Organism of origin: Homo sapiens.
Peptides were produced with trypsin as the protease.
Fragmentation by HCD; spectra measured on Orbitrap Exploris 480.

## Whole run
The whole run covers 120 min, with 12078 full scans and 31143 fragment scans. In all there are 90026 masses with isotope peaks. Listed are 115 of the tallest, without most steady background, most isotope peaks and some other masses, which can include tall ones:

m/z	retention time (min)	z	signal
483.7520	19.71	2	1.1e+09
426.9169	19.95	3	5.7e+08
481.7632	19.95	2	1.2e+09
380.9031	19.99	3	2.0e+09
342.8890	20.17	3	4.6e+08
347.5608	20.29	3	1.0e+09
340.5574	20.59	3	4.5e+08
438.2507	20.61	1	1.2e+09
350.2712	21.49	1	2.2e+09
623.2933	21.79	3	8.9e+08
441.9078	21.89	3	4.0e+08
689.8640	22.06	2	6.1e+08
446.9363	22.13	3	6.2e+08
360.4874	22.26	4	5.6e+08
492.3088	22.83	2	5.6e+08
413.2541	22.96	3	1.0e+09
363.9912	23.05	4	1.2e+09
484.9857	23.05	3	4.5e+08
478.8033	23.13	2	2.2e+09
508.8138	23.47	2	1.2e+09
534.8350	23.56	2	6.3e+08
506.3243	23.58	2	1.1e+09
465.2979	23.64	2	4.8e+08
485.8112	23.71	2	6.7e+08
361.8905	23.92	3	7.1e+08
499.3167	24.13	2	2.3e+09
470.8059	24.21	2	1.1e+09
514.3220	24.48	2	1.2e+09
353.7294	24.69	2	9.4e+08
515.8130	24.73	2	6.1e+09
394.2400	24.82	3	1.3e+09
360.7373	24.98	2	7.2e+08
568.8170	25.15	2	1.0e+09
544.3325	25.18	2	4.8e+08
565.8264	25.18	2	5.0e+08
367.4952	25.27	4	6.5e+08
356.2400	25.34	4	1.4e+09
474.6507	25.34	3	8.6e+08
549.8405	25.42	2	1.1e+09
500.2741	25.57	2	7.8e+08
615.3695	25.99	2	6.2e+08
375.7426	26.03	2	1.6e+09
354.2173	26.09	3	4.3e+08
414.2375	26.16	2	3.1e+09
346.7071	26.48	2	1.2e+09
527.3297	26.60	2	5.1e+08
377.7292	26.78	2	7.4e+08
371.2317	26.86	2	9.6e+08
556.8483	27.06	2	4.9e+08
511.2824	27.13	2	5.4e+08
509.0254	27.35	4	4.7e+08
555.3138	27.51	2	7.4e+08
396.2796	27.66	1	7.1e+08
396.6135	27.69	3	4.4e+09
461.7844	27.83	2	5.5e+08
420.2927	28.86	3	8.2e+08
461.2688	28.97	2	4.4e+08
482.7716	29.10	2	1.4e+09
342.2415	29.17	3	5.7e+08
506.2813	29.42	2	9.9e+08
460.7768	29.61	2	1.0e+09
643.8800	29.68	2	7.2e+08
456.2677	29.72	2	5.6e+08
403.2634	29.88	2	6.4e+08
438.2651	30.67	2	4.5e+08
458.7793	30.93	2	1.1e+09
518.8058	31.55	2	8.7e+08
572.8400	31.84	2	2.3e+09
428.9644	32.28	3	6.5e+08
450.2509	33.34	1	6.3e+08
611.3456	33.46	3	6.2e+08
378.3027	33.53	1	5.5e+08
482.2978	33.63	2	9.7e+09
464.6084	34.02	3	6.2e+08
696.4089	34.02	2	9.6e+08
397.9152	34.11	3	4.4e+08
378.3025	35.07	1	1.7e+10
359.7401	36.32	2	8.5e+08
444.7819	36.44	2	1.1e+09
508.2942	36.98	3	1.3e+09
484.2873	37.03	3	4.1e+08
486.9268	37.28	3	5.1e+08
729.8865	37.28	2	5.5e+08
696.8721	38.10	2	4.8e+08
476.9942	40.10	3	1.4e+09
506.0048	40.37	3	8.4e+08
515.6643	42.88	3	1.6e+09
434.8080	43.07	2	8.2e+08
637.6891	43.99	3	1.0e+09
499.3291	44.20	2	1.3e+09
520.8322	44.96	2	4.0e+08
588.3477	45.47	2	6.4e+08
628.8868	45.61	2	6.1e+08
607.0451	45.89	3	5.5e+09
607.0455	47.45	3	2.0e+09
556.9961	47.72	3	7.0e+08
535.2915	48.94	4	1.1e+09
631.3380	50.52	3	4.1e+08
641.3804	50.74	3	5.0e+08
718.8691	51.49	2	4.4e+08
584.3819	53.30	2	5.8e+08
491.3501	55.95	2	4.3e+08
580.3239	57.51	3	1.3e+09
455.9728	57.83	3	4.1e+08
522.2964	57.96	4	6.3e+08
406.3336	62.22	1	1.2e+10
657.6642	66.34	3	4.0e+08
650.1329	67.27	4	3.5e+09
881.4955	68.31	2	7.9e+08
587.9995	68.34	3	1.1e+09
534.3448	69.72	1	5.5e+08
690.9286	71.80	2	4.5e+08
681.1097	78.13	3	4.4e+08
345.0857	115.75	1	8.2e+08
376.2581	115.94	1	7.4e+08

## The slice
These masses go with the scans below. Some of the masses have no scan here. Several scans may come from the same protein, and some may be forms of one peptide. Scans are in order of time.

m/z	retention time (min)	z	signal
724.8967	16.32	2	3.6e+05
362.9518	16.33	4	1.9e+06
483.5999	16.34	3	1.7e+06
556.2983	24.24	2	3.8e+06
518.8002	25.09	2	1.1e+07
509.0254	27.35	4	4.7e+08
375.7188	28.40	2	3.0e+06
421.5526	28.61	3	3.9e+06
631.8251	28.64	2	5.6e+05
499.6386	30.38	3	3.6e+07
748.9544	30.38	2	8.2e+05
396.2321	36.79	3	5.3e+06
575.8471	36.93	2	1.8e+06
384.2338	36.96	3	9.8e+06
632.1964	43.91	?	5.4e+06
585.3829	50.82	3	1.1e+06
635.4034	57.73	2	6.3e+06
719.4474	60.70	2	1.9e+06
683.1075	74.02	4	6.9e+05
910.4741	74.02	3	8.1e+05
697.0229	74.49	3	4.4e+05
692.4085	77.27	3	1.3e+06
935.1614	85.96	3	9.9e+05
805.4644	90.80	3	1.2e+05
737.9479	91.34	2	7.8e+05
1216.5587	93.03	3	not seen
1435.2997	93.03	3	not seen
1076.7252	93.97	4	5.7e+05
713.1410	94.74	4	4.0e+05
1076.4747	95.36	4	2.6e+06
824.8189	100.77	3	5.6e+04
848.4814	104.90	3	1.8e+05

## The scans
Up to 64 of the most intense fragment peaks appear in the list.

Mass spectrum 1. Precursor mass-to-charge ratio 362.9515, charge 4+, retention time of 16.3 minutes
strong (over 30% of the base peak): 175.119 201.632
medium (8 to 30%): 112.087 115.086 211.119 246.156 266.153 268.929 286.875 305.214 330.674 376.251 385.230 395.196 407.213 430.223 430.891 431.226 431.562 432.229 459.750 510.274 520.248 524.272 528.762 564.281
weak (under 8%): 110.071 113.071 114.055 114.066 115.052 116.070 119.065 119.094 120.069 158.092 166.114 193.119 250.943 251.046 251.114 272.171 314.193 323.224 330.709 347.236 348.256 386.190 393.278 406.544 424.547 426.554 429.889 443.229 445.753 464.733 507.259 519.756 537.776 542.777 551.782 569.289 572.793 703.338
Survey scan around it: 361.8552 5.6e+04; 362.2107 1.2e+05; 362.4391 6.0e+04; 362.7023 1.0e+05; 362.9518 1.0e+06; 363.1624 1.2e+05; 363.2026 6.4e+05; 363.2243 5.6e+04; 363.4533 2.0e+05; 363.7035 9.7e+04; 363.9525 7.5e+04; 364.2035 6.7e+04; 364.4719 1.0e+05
Peptide: [TMTpro]-AQREEEARR
Reliability: 99%
Source protein: Hsc70-interacting protein (ST13, P50502) (or a close relative)
What each peak is:
R-NH3 immonium: 112.087
y1-NH3: 158.092
y2 2+: 166.114
y1: 175.119
y3-NH3 2+: 193.119
y3 2+: 201.632
y4 2+: 266.153
cleaved tag: 305.214
y2-NH3: 314.193
y5 2+: 330.674
b3 2+: 330.709
a1: 348.256
b1: 376.251
y3-NH3: 385.230
y6-H2O 2+: 386.190
y6 2+: 395.196
b5 2+: 459.750
y7-NH3 2+: 464.733
b6 2+: 524.272
y8-NH3 2+: 528.762

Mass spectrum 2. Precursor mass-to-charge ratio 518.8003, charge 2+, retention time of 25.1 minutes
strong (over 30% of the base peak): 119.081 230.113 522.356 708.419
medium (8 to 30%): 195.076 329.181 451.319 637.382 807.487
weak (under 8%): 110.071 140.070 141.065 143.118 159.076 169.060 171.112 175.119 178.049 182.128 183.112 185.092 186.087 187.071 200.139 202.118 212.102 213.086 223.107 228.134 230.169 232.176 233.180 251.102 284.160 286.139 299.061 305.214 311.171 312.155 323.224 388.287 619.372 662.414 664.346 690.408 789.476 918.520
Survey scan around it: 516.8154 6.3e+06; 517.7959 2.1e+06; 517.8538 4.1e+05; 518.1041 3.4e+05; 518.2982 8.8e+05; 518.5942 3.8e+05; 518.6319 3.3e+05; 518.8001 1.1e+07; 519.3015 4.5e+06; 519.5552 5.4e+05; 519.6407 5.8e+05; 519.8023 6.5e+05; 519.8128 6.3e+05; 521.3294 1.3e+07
Peptide: TQVADAK[TMTpro]
Reliability: 99%
Source protein: Inter-alpha-trypsin inhibitor heavy chain H2 (ITIH2, P19823)
What each peak is:
internal VA-CO: 143.118
internal AD-CO: 159.076
internal VA: 171.112
internal AD: 187.071
internal QV-CO: 200.139
a2: 202.118
b2-H2O: 212.102
b2-NH3: 213.086
internal QV: 228.134
b2: 230.113
internal VAD: 286.139
cleaved tag: 305.214
b3-H2O: 311.171
b3-NH3: 312.155
b3: 329.181
y1: 451.319
y2: 522.356
y3-H2O: 619.372
y3: 637.382
y4-H2O: 690.408
y4: 708.419
y5-H2O: 789.476
y5: 807.487
y6-NH3: 918.520

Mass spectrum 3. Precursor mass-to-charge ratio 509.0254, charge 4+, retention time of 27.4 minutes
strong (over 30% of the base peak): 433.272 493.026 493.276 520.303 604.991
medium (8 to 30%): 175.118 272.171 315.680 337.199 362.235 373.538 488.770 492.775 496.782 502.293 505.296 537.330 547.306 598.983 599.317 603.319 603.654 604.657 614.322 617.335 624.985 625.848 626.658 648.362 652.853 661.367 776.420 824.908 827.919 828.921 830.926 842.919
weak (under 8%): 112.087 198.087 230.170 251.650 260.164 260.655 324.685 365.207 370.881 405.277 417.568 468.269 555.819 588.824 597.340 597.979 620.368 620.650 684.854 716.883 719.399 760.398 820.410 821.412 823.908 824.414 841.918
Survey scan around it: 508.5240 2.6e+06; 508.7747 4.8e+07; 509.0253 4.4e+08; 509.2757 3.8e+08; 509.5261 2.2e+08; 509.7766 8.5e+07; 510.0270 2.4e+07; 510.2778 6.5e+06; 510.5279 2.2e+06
Peptide: no peptide assigned

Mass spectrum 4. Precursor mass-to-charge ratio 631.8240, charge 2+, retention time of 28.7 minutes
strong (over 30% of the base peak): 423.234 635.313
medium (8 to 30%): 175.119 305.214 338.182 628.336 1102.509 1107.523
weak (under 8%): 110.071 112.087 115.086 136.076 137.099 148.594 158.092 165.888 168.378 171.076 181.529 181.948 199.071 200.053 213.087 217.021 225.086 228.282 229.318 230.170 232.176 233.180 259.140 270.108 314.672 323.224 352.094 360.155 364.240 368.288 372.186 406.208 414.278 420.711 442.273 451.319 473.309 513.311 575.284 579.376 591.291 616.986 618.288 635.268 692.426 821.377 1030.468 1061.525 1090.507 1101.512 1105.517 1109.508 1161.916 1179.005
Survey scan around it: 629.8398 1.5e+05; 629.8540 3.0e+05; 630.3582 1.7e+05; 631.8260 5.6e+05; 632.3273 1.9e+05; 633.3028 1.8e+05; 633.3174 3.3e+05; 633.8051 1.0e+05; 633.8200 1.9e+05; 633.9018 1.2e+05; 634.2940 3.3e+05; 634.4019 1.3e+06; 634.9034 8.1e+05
Peptide: [TMTpro]-HADPDFTR
Reliability: 85%
Source protein: Inter-alpha-trypsin inhibitor heavy chain H2 (ITIH2, P19823)
What each peak is:
H immonium: 110.071
R-NH3 immonium: 112.087
y1-NH3: 158.092
y1: 175.119
internal DP: 213.087
y2-NH3: 259.140
cleaved tag: 305.214
internal PDF: 360.155
y3-NH3: 406.208
a1: 414.278
b5 2+: 420.711
y3: 423.234
b1: 442.273
b2: 513.311
y5-NH3: 618.288
b3: 628.336
y5: 635.313
y7: 821.377

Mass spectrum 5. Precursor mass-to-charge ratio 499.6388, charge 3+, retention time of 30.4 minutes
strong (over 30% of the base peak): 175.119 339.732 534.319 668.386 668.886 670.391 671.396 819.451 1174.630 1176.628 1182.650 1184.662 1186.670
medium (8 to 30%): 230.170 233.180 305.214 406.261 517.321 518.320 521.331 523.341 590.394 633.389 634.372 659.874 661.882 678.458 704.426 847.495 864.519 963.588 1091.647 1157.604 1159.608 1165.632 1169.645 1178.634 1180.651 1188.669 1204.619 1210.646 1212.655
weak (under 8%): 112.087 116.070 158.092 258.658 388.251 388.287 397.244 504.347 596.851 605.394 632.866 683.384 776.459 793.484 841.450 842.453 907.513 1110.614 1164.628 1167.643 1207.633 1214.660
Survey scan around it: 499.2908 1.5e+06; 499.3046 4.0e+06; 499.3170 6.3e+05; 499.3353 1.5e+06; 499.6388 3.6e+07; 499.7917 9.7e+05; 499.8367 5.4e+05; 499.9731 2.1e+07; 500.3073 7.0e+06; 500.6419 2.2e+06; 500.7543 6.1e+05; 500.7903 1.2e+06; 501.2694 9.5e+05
Peptide: [TMTpro]-TQVADAK[TMTpro]R
Reliability: 99%
Source protein: Inter-alpha-trypsin inhibitor heavy chain H2 (ITIH2, P19823)
What each peak is:
R-NH3 immonium: 112.087
y1-NH3: 158.092
y1: 175.119
cleaved tag: 305.214
y3 2+: 339.732
y4 2+: 397.244
b1: 406.261
b2: 534.319
y2-NH3: 590.394
a3: 605.394
b3: 633.389
y3: 678.458
b4: 704.426
y4-NH3: 776.459
y4: 793.484
b5: 819.451
y5-NH3: 847.495
y5: 864.519
y6: 963.588
y7: 1091.647

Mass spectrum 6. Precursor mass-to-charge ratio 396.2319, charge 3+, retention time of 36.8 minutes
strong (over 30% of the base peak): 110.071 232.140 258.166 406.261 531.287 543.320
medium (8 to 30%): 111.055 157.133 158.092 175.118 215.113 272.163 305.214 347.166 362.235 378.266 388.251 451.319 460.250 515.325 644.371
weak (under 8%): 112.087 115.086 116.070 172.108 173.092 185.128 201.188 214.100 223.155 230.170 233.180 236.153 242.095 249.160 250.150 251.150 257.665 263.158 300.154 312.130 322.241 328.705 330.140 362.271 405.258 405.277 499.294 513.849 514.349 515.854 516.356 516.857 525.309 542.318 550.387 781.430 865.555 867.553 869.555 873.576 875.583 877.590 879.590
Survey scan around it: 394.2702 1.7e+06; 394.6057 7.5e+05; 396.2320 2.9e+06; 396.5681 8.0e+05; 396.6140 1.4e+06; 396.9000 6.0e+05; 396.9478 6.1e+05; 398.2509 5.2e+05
Peptide: [TMTpro]-THIALDGR
Reliability: 99%
Source protein: Integrin beta-3 (ITGB3, P05106)
What each peak is:
H immonium: 110.071
R-NH3 immonium: 112.087
internal IA-CO: 157.133
y1-NH3: 158.092
y1: 175.118
internal IA: 185.128
y2-NH3: 215.113
internal HI-CO: 223.155
y2: 232.140
internal HI: 251.150
b2-H2O 2+: 263.158
b2 2+: 272.163
internal ALD: 300.154
cleaved tag: 305.214
b3 2+: 328.705
y3-NH3: 330.140
y3: 347.166
a1: 378.266
b1: 406.261
y4: 460.250
a2: 515.325
b2-H2O: 525.309
y5: 531.287
b2: 543.320
y6: 644.371
y7: 781.430

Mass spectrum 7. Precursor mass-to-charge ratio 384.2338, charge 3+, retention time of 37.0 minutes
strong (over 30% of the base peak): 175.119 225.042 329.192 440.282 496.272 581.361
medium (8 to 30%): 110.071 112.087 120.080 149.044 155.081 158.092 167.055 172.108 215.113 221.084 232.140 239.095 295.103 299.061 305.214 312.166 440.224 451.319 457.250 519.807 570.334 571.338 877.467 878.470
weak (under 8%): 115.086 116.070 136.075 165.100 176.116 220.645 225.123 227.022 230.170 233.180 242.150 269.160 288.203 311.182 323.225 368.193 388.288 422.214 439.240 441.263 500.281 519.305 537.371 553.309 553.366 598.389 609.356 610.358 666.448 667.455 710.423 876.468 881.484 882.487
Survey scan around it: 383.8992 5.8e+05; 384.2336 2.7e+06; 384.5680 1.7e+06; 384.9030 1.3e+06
Peptide: [TMTpro]-IYLQPGR
Reliability: 98%
Source protein: Inter-alpha-trypsin inhibitor heavy chain H2 (ITIH2, P19823)
What each peak is:
R-NH3 immonium: 112.087
Y immonium: 136.075
y1-NH3: 158.092
y3 2+: 165.100
y1: 175.119
y2-NH3: 215.113
y2: 232.140
cleaved tag: 305.214
y3-H2O: 311.182
y3-NH3: 312.166
y3: 329.192
y4-H2O: 439.240
y4-NH3: 440.224
y4: 457.250
y5-NH3: 553.309
a2: 553.366
y5: 570.334
b2: 581.361
a3: 666.448

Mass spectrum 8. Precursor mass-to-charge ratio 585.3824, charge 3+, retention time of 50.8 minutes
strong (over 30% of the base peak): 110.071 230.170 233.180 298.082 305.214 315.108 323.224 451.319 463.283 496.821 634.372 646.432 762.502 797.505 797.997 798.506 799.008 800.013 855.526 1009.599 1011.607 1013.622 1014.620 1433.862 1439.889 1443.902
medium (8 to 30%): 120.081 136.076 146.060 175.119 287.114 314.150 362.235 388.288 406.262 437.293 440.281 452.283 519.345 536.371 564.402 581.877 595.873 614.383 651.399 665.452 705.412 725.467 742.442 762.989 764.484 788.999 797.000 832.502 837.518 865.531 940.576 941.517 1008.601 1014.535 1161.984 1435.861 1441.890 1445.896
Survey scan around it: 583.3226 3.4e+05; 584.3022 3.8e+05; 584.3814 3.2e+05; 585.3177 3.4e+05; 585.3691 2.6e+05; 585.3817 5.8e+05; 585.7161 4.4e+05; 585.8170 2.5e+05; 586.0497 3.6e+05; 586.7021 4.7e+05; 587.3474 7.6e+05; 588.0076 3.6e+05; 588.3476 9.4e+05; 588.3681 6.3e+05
Peptide: [TMTpro]-GTPK[TMTpro]PTIK[TMTpro]
Reliability: 99%
Source protein: Hemicentin-1 (HMCN1, Q96RW7)
What each peak is:
cleaved tag: 305.214
b1: 362.235
y1: 451.319
b2: 463.283
b4 2+: 496.821
y2: 564.402
b6 2+: 595.873
y6 2+: 646.432
y3: 665.452
y4: 762.502

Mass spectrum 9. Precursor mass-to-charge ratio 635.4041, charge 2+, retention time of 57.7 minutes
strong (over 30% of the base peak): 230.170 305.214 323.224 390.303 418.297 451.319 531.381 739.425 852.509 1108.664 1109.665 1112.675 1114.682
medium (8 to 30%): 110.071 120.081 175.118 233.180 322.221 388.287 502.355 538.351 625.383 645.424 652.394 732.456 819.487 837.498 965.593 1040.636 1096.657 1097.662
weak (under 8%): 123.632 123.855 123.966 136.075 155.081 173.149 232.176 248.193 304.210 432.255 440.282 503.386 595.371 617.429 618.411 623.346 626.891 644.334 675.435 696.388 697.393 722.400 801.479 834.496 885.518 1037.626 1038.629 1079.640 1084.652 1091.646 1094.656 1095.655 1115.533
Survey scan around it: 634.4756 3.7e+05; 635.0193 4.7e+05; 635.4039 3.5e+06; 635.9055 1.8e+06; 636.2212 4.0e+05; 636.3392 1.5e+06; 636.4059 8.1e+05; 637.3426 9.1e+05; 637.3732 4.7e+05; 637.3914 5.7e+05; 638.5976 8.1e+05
Peptide: [TMTpro]-ILSGGSK[TMTpro]
Reliability: 99%
Source protein: Hemicentin-1 (HMCN1, Q96RW7)
What each peak is:
cleaved tag: 305.214
a1: 390.303
b1: 418.297
y1: 451.319
a2: 503.386
b2: 531.381
y2: 538.351
y3: 595.371
b3: 618.411
p-NH3 2+: 626.891
y4: 652.394
b4: 675.435
y5-NH3: 722.400
b5: 732.456
y5: 739.425
b6-H2O: 801.479
b6: 819.487
y6-H2O: 834.496
y6: 852.509

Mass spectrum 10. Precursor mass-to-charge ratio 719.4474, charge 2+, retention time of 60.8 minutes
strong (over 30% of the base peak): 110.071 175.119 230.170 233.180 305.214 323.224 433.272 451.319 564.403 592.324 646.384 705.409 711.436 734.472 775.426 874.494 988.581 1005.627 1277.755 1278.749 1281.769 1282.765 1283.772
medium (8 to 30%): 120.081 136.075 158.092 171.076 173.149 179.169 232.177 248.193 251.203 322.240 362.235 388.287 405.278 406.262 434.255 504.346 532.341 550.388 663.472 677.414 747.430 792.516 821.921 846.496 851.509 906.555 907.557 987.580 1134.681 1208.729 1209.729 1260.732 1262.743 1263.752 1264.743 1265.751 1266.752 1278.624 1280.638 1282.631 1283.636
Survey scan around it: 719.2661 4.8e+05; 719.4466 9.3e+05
Peptide: [TMTpro]-QVNEVLK[TMTpro]
Reliability: 99%
Source protein: Hemicentin-1 (HMCN1, Q96RW7)
What each peak is:
cleaved tag: 305.214
a1: 405.278
b1: 433.272
y1: 451.319
a2: 504.346
b2: 532.341
y2: 564.403
b3: 646.384
y3: 663.472
a4: 747.430
b4: 775.426
y4: 792.516
a5: 846.496
b5: 874.494
y5: 906.555
y5 M+1: 907.557
b6: 987.580
b6 M+1: 988.581
y6: 1005.627

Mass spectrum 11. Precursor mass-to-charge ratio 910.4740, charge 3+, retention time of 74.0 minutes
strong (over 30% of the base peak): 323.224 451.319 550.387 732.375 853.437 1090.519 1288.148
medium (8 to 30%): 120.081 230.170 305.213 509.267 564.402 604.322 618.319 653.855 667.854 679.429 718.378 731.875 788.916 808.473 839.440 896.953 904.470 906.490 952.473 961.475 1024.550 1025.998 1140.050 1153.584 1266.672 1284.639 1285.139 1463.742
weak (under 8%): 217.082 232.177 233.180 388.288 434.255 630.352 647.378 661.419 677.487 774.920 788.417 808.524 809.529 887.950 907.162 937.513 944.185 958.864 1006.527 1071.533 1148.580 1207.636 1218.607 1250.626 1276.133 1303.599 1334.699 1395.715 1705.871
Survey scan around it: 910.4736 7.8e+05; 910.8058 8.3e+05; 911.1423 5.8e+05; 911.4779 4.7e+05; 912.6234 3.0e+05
Peptide: [TMTpro]-EGRPSGEAFVELESEEEVK[TMTpro]
Reliability: 99%
Source protein: Heterogeneous nuclear ribonucleoprotein H2 (HNRNPH2, P55795)
What each peak is:
F immonium: 120.081
internal ES: 217.082
cleaved tag: 305.213
b1: 434.255
y1: 451.319
b7 2+: 509.267
y2: 550.387
b9 2+: 618.319
b3-NH3: 630.352
b3: 647.378
y3-H2O: 661.419
b10 2+: 667.854
y3: 679.429
b11 2+: 732.375
b12 2+: 788.916
y4: 808.473
b13 2+: 853.437
b14-H2O 2+: 887.950
b14 2+: 896.953
p-H2O 3+: 904.470
y5: 937.513
b15-H2O 2+: 952.473
b15 2+: 961.475
y6-H2O: 1006.527
y6: 1024.550
b16 2+: 1025.998
b8-NH3: 1071.533
b17 2+: 1090.519
b18 2+: 1140.050
y18 2+: 1148.580
y7: 1153.584
b9-NH3: 1218.607
y8: 1266.672
b10: 1334.699
y9: 1395.715
b11: 1463.742
b13: 1705.871

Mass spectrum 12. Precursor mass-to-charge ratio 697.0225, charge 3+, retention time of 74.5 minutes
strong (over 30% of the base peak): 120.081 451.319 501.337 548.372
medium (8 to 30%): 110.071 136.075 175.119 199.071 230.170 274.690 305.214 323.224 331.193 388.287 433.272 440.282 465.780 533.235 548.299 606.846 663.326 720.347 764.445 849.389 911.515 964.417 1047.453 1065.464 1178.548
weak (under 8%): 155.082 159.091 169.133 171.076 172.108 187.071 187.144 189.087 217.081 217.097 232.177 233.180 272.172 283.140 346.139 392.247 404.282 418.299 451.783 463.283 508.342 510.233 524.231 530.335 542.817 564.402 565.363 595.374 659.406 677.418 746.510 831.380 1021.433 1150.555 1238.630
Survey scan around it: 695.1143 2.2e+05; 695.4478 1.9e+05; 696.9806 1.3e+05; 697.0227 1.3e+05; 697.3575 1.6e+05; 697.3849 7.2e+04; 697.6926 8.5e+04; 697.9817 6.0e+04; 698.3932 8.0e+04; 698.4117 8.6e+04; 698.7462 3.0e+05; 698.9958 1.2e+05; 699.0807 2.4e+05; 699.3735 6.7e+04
Peptide: [TMTpro]-QDDGEDTLFSEPK[TMTpro]
Reliability: 99%
Source protein: Uncharacterized protein C1orf198 (C1orf198, Q9H425)
What each peak is:
F immonium: 120.081
internal GE: 187.071
internal DT-CO: 189.087
internal DT-H2O: 199.071
internal DT: 217.081
y2 2+: 274.690
cleaved tag: 305.214
b1: 433.272
y1: 451.319
b2: 548.299
y2: 548.372
y3-H2O: 659.406
b3: 663.326
y3: 677.418
b4: 720.347
y4: 764.445
b5-H2O: 831.380
b5: 849.389
y5: 911.515
b6: 964.417
b7-H2O: 1047.453
b7: 1065.464
a8: 1150.555
b8: 1178.548

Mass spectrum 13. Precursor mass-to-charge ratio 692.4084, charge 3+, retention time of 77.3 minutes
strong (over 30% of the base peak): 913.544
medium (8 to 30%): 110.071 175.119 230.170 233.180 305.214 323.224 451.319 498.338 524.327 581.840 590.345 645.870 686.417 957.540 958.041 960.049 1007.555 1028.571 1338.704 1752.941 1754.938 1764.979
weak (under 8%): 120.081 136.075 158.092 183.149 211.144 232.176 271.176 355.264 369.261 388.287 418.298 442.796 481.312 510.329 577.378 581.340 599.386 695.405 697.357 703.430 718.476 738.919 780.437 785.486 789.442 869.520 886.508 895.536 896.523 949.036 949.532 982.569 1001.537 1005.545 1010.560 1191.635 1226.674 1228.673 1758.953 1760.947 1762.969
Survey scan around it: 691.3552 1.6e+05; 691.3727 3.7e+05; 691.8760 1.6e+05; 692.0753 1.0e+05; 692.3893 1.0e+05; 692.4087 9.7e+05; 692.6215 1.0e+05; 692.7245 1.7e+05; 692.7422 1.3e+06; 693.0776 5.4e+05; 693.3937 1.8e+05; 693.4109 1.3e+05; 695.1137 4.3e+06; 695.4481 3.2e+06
Peptide: [TMTpro]-K[TMTpro]FYN[Deamidated]QVSTPLLR
Reliability: 99%
Source protein: Inter-alpha-trypsin inhibitor heavy chain H2 (ITIH2, P19823)
What each peak is:
F immonium: 120.081
Y immonium: 136.075
y1-NH3: 158.092
y1: 175.119
internal PL-CO: 183.149
internal PL: 211.144
y2-NH3: 271.176
cleaved tag: 305.214
b1 2+: 369.261
b2 2+: 442.796
y4-NH3: 481.312
y4: 498.338
b3 2+: 524.327
b4 2+: 581.840
y5: 599.386
b5 2+: 645.870
y6: 686.417
b6 2+: 695.405
b7 2+: 738.919
b8-H2O 2+: 780.437
y7: 785.486
b8 2+: 789.442
y8-H2O: 895.536
y8-NH3: 896.523
y8: 913.544
y9-H2O: 1010.560
y9: 1028.571
y10: 1191.635
y11: 1338.704

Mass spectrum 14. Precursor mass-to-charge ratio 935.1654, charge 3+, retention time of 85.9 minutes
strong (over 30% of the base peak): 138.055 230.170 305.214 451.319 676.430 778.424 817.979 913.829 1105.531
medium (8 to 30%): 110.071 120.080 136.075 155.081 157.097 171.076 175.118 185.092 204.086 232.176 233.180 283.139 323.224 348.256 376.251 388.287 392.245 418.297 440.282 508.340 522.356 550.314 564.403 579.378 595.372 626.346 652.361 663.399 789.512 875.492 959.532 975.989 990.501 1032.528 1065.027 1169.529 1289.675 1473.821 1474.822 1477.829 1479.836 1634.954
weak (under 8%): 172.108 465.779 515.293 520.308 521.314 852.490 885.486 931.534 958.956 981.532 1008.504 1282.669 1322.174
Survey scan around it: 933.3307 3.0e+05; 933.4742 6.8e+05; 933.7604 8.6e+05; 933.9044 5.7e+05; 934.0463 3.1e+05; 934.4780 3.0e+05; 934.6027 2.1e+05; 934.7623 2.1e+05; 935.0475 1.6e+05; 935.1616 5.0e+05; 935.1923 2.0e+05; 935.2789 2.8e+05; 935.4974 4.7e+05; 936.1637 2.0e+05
Peptide: [TMTpro]-SSALDM[Oxidation]EN[Deamidated]FRTEVNVLPGAK[TMTpro]
Reliability: 99%
Source protein: Inter-alpha-trypsin inhibitor heavy chain H2 (ITIH2, P19823)
What each peak is:
F immonium: 120.080
cleaved tag: 305.214
b1: 392.245
y1: 451.319
y2: 522.356
b3: 550.314
y3: 579.378
b4: 663.399
y4: 676.430
b5: 778.424
y5: 789.512
y12 2+: 817.979
y13 2+: 875.492
p-CH4SO 3+: 913.829
b7-CH4SO: 990.501
b8-CH4SO: 1105.531
b8: 1169.529
y12: 1634.954

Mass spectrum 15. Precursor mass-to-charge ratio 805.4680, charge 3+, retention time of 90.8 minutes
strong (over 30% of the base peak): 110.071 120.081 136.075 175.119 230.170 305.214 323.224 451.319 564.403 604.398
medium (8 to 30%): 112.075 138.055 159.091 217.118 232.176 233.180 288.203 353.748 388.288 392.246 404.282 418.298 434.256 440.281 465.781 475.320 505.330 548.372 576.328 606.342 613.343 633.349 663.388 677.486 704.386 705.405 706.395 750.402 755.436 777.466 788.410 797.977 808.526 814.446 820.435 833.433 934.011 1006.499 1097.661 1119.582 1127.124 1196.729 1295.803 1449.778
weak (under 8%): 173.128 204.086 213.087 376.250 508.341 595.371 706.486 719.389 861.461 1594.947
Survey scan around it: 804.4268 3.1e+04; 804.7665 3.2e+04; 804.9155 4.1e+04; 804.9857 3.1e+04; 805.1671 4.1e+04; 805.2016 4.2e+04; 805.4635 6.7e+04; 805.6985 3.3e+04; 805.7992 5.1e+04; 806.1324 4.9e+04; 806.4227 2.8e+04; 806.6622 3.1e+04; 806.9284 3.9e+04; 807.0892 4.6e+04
Peptide: [TMTpro]-ETAVDGELVVLYDVK[TMTpro]R
Reliability: 90%
Source protein: Inter-alpha-trypsin inhibitor heavy chain H2 (ITIH2, P19823)
What each peak is:
Y immonium: 136.075
y1: 175.119
cleaved tag: 305.214
y3 2+: 353.748
b1: 434.256
b3: 606.342
b4: 705.405
y3: 706.486
y11 2+: 797.977
b5: 820.435
b7: 1006.499
y6: 1097.661
b8: 1119.582
y7: 1196.729
y8: 1295.803
y11: 1594.947

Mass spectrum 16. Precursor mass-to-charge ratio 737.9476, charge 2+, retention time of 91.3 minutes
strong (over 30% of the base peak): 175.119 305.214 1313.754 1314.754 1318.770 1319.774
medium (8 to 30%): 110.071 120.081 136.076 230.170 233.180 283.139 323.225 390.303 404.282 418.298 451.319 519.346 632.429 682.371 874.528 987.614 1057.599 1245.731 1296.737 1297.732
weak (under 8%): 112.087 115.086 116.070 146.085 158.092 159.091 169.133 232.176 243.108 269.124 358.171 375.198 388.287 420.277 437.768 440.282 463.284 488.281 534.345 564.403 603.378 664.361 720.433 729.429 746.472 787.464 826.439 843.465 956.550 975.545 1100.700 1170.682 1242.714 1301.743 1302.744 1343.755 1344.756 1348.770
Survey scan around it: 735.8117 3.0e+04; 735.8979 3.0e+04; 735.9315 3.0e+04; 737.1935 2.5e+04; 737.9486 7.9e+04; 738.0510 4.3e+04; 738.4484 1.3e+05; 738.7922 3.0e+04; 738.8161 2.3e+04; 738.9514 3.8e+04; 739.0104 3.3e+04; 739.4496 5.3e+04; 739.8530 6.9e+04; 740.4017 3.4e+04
Peptide: [TMTpro]-LTINQLLAER
Reliability: 99%
Source protein: Inter-alpha-trypsin inhibitor heavy chain H2 (ITIH2, P19823)
What each peak is:
R-NH3 immonium: 112.087
y1-NH3: 158.092
y1: 175.119
cleaved tag: 305.214
y3-NH3: 358.171
y3: 375.198
a1: 390.303
b1: 418.298
y4: 488.281
b2: 519.346
b3: 632.429
y6: 729.429
b4: 746.472
y7-NH3: 826.439
y7: 843.465
b5: 874.528
y8: 956.550
b6: 987.614
y9: 1057.599
b7: 1100.700

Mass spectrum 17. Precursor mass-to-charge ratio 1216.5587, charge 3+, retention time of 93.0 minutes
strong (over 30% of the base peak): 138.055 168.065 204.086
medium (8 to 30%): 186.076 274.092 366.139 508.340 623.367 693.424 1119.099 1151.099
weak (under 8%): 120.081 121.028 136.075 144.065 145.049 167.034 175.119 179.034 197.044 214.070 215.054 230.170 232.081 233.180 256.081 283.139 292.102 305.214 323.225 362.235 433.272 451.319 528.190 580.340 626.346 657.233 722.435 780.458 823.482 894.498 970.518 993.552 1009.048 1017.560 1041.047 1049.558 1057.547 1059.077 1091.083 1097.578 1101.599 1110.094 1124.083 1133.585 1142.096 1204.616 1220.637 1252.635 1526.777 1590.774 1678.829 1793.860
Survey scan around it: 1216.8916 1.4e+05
Peptide: [TMTpro]-GAFISN[Glycan:HexNAc3Hex4NeuAc1]FSM[Oxidation]TVDGK[TMTpro] via the M+1 peak
Reliability: 90%
Source protein: Inter-alpha-trypsin inhibitor heavy chain H2 (ITIH2, P19823)
What each peak is:
F immonium: 120.081
HexNAc fragment oxonium: 138.055
HexNAc fragment oxonium: 144.065
HexNAc-2H2O oxonium: 168.065
HexNAc-H2O oxonium: 186.076
HexNAc oxonium: 204.086
NeuAc-H2O oxonium: 274.092
NeuAc oxonium: 292.102
cleaved tag: 305.214
b1: 362.235
HexHexNAc oxonium: 366.139
b2: 433.272
y1: 451.319
y2: 508.340
Hex2HexNAc oxonium: 528.190
b3: 580.340
y3: 623.367
HexHexNAcNeuAc oxonium: 657.233
b4: 693.424
y4: 722.435
b5: 780.458
y5: 823.482
b6: 894.498
y6: 970.518
y7-CH4SO: 993.552
Y0 2+: 1049.558
y7: 1057.547
Y1 2+: 1151.099
y8: 1204.616
Y2 2+: 1252.635
b12-CH4SO: 1526.777
b12: 1590.774

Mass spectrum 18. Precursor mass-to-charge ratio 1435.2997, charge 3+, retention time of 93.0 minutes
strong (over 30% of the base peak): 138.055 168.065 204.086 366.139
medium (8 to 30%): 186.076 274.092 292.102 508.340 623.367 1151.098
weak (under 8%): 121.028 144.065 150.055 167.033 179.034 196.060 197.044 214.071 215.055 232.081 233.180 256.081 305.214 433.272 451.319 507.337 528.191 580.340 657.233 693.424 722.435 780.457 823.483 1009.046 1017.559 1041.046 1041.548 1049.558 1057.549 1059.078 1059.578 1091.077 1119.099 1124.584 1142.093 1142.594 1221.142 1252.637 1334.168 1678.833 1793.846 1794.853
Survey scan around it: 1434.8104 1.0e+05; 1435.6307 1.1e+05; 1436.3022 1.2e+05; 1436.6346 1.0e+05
Peptide: [TMTpro]-GAFISN[Glycan:HexNAc4Hex5NeuAc2]FSM[Oxidation]TVDGK[TMTpro] via the M+1 peak
Reliability: 90%
Source protein: Inter-alpha-trypsin inhibitor heavy chain H2 (ITIH2, P19823)
What each peak is:
HexNAc fragment oxonium: 138.055
HexNAc fragment oxonium: 144.065
HexNAc-2H2O oxonium: 168.065
HexNAc-H2O oxonium: 186.076
HexNAc oxonium: 204.086
NeuAc-H2O oxonium: 274.092
NeuAc oxonium: 292.102
cleaved tag: 305.214
HexHexNAc oxonium: 366.139
b2: 433.272
y1: 451.319
y2: 508.340
Hex2HexNAc oxonium: 528.191
b3: 580.340
y3: 623.367
HexHexNAcNeuAc oxonium: 657.233
b4: 693.424
y4: 722.435
b5: 780.457
y5: 823.483
Y0 2+: 1049.558
y7: 1057.549
Y1 2+: 1151.098
Y2 2+: 1252.637

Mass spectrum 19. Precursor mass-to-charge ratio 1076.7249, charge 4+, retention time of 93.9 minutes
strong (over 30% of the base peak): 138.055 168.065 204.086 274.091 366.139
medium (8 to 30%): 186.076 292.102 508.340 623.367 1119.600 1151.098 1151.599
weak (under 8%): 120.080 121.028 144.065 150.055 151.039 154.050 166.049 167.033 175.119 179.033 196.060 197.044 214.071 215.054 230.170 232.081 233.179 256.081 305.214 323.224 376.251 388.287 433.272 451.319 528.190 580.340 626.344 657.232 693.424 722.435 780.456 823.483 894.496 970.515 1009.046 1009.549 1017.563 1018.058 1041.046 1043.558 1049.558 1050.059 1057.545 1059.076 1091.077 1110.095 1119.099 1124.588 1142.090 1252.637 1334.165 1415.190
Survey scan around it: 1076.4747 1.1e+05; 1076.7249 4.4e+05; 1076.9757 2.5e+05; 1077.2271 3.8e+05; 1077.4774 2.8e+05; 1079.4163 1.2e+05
Peptide: [TMTpro]-GAFISN[Glycan:HexNAc4Hex5NeuAc2]FSM[Oxidation]TVDGK[TMTpro] via the M+1 peak
Reliability: 90%
Source protein: Inter-alpha-trypsin inhibitor heavy chain H2 (ITIH2, P19823)
What each peak is:
F immonium: 120.080
HexNAc fragment oxonium: 138.055
HexNAc fragment oxonium: 144.065
HexNAc-2H2O oxonium: 168.065
HexNAc-H2O oxonium: 186.076
HexNAc oxonium: 204.086
NeuAc-H2O oxonium: 274.091
NeuAc oxonium: 292.102
cleaved tag: 305.214
HexHexNAc oxonium: 366.139
b2: 433.272
y1: 451.319
y2: 508.340
Hex2HexNAc oxonium: 528.190
b3: 580.340
y3: 623.367
HexHexNAcNeuAc oxonium: 657.232
b4: 693.424
y4: 722.435
b5: 780.456
y5: 823.483
b6: 894.496
y6: 970.515
Y0 2+: 1049.558
Y0 2+ M+1: 1050.059
y7: 1057.545
Y1 2+: 1151.098
Y1 2+ M+1: 1151.599
Y2 2+: 1252.637

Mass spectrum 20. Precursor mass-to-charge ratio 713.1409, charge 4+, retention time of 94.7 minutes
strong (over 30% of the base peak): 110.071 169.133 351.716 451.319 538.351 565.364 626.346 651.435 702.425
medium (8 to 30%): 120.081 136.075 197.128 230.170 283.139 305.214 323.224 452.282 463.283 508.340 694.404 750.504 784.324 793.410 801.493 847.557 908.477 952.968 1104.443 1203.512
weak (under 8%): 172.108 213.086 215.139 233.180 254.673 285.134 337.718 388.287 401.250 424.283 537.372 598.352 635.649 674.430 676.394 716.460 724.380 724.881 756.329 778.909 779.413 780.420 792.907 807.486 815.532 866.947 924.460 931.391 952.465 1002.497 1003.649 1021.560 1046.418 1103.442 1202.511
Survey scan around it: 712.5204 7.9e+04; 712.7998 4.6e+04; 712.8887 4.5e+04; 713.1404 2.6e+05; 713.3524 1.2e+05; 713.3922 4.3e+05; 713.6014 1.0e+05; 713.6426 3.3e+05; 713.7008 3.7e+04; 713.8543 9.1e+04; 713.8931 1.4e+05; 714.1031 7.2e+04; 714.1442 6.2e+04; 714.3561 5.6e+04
Peptide: [TMTpro]-FLHVPDTFEGHFDGVPVISK[TMTpro]
Reliability: 99%
Source protein: Inter-alpha-trypsin inhibitor heavy chain H2 (ITIH2, P19823)
What each peak is:
H immonium: 110.071
F immonium: 120.081
internal VP-CO: 169.133
internal VP: 197.128
internal PD: 213.086
internal HF: 285.134
cleaved tag: 305.214
b3 2+: 351.716
b4 2+: 401.250
y5 2+: 424.283
y1: 451.319
b1: 452.282
a2: 537.372
y2: 538.351
b2: 565.364
y3: 651.435
a3: 674.430
b3: 702.425
b10 2+: 724.380
b10 2+ M+1: 724.881
y4: 750.504
b11 2+: 792.907
b11 2+ M+1: 793.410
b4: 801.493
y5: 847.557
b14 2+: 952.465
y7: 1003.649

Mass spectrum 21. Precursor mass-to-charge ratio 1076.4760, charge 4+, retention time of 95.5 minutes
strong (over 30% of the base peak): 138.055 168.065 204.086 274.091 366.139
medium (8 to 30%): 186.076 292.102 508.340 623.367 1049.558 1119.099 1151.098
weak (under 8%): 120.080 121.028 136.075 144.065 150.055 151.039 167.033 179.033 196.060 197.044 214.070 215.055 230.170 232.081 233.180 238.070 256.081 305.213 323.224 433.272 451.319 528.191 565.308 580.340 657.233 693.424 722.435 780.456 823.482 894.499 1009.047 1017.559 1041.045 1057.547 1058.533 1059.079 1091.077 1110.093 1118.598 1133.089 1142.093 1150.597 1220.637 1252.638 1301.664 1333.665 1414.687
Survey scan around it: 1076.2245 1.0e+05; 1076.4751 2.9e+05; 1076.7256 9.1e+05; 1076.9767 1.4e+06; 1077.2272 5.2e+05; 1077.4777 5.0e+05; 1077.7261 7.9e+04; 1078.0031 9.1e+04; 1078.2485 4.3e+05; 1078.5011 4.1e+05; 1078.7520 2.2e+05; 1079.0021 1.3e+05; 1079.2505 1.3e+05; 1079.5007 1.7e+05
Peptide: [TMTpro]-GAFISN[Glycan:HexNAc4Hex5NeuAc2]FSM[Oxidation]TVDGK[TMTpro]
Reliability: 90%
Source protein: Inter-alpha-trypsin inhibitor heavy chain H2 (ITIH2, P19823)
What each peak is:
F immonium: 120.080
HexNAc fragment oxonium: 138.055
HexNAc fragment oxonium: 144.065
HexNAc-2H2O oxonium: 168.065
HexNAc-H2O oxonium: 186.076
HexNAc oxonium: 204.086
NeuAc-H2O oxonium: 274.091
NeuAc oxonium: 292.102
cleaved tag: 305.213
HexHexNAc oxonium: 366.139
b2: 433.272
y1: 451.319
y2: 508.340
Hex2HexNAc oxonium: 528.191
b3: 580.340
y3: 623.367
HexHexNAcNeuAc oxonium: 657.233
b4: 693.424
y4: 722.435
b5: 780.456
y5: 823.482
b6: 894.499
Y0 2+: 1049.558
y7: 1057.547
Y1 2+: 1151.098
Y2 2+: 1252.638
Y3 2+: 1333.665
Y4 2+: 1414.687

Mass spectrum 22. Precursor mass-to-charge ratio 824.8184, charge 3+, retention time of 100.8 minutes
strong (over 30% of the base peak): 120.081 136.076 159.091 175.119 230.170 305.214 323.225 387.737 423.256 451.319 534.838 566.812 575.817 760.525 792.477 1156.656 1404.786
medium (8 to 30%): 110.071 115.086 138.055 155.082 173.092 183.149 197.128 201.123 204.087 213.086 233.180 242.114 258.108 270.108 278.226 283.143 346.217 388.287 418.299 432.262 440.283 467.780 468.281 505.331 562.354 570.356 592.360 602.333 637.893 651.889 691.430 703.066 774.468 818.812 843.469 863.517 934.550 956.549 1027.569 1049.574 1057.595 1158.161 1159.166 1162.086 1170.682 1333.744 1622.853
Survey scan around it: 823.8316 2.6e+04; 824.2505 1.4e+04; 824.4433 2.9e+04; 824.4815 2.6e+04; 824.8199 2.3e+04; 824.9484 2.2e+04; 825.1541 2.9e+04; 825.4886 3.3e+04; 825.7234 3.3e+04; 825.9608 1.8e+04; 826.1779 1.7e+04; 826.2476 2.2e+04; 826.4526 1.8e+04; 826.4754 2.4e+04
Relative to scan 16, the neutral mass is about 997.55 Da heavier. The peaks in common include that scan's y1, y7, y8 and y9.
Peptide: [TMTpro]-K[TMTpro]LW[Dioxidation]AYLTINQLLAER
Reliability: 90%
Source protein: Inter-alpha-trypsin inhibitor heavy chain H2 (ITIH2, P19823)
What each peak is:
Y immonium: 136.076
W immonium: 159.091
y1: 175.119
cleaved tag: 305.214
b3 2+: 534.838
b4 2+: 570.356
b5 2+: 651.889
p-H2O 3+: 818.812
y7: 843.469
b9-H2O 2+: 863.517
y8: 956.549
y9: 1057.595
y10: 1170.682
y11: 1333.744
y12: 1404.786
y13: 1622.853

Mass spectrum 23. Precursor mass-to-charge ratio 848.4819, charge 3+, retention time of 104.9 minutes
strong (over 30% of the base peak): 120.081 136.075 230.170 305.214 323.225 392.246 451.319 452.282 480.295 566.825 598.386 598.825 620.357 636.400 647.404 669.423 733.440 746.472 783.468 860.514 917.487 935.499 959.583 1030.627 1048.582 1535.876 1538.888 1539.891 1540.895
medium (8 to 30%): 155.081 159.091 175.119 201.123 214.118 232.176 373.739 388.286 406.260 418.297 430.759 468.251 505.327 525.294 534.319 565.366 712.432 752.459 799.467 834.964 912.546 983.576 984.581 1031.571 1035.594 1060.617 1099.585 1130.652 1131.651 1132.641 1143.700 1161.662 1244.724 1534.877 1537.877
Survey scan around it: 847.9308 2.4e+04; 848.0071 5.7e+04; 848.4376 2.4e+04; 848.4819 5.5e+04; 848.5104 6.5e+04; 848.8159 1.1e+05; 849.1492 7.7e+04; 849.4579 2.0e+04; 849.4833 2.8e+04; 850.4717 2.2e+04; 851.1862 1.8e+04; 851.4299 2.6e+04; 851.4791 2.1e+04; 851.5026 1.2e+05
Peptide: [TMTpro]-TQLVNVAIFGPPWM[Oxidation]AFK[TMTpro]
Reliability: 99%
Source protein: Cell surface glycoprotein MUC18 (MCAM, P43121)
What each peak is:
F immonium: 120.081
W immonium: 159.091
cleaved tag: 305.214
b1: 406.260
y1: 451.319
b2: 534.319
y7-CH4SO 2+: 566.825
y2: 598.386
y7 2+: 598.825
b3: 647.404
y3: 669.423
b4: 746.472
y4-CH4SO: 752.459
b5: 860.514
b6: 959.583
b7: 1030.627
y6-CH4SO: 1035.594
y6: 1099.585
y7-CH4SO: 1132.641
b8: 1143.700

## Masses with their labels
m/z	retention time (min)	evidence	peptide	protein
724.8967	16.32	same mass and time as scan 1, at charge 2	[TMTpro]-AQREEEARR	ST13 (or a close relative)
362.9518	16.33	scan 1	[TMTpro]-AQREEEARR	ST13 (or a close relative)
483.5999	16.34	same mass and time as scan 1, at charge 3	[TMTpro]-AQREEEARR	ST13 (or a close relative)
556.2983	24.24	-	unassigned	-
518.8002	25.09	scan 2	TQVADAK[TMTpro]	ITIH2
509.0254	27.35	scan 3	unassigned	-
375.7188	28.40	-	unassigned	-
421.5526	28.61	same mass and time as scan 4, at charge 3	[TMTpro]-HADPDFTR	ITIH2
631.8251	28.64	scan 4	[TMTpro]-HADPDFTR	ITIH2
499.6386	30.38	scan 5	[TMTpro]-TQVADAK[TMTpro]R	ITIH2
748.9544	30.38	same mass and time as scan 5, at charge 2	[TMTpro]-TQVADAK[TMTpro]R	ITIH2
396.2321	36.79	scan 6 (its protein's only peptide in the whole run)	[TMTpro]-THIALDGR	ITGB3 (rests on one peptide)
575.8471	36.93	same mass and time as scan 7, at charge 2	[TMTpro]-IYLQPGR	ITIH2
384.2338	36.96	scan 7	[TMTpro]-IYLQPGR	ITIH2
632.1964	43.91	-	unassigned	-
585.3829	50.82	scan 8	[TMTpro]-GTPK[TMTpro]PTIK[TMTpro]	HMCN1
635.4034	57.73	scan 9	[TMTpro]-ILSGGSK[TMTpro]	HMCN1
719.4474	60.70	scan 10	[TMTpro]-QVNEVLK[TMTpro]	HMCN1
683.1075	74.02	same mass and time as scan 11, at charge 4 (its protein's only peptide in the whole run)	[TMTpro]-EGRPSGEAFVELESEEEVK[TMTpro]	HNRNPH2 (rests on one peptide)
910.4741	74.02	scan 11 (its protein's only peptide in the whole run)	[TMTpro]-EGRPSGEAFVELESEEEVK[TMTpro]	HNRNPH2 (rests on one peptide)
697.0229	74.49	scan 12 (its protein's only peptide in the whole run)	[TMTpro]-QDDGEDTLFSEPK[TMTpro]	C1orf198 (rests on one peptide)
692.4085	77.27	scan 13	[TMTpro]-K[TMTpro]FYN[Deamidated]QVSTPLLR	ITIH2
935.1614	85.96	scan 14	[TMTpro]-SSALDM[Oxidation]EN[Deamidated]FRTEVNVLPGAK[TMTpro]	ITIH2
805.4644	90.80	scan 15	[TMTpro]-ETAVDGELVVLYDVK[TMTpro]R	ITIH2
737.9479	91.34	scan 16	[TMTpro]-LTINQLLAER	ITIH2
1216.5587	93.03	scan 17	[TMTpro]-GAFISN[Glycan:HexNAc3Hex4NeuAc1]FSM[Oxidation]TVDGK[TMTpro] via the M+1 peak	ITIH2
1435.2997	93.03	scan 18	[TMTpro]-GAFISN[Glycan:HexNAc4Hex5NeuAc2]FSM[Oxidation]TVDGK[TMTpro] via the M+1 peak	ITIH2
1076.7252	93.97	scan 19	[TMTpro]-GAFISN[Glycan:HexNAc4Hex5NeuAc2]FSM[Oxidation]TVDGK[TMTpro] via the M+1 peak	ITIH2
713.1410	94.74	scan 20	[TMTpro]-FLHVPDTFEGHFDGVPVISK[TMTpro]	ITIH2
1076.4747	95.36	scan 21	[TMTpro]-GAFISN[Glycan:HexNAc4Hex5NeuAc2]FSM[Oxidation]TVDGK[TMTpro]	ITIH2
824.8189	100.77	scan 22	[TMTpro]-K[TMTpro]LW[Dioxidation]AYLTINQLLAER	ITIH2
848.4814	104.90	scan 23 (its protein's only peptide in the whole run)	[TMTpro]-TQLVNVAIFGPPWM[Oxidation]AFK[TMTpro]	MCAM (rests on one peptide)

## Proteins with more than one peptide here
- Scans 2, 4, 5, 7, 13, 14, 15, 16, 17, 18, 19, 20, 21 and 22: 11 peptides of Inter-alpha-trypsin inhibitor heavy chain H2 (ITIH2, P19823). These scans cover residues 113-126, 157-176, 198-204, 223-242, 266-281, 368-375, 488-499 and 574-596 of its 946 residues.
- Scans 8, 9 and 10: 3 peptides of Hemicentin-1 (HMCN1, Q96RW7). These scans cover residues 204-210, 1292-1299 and 3202-3208 of its 5635 residues.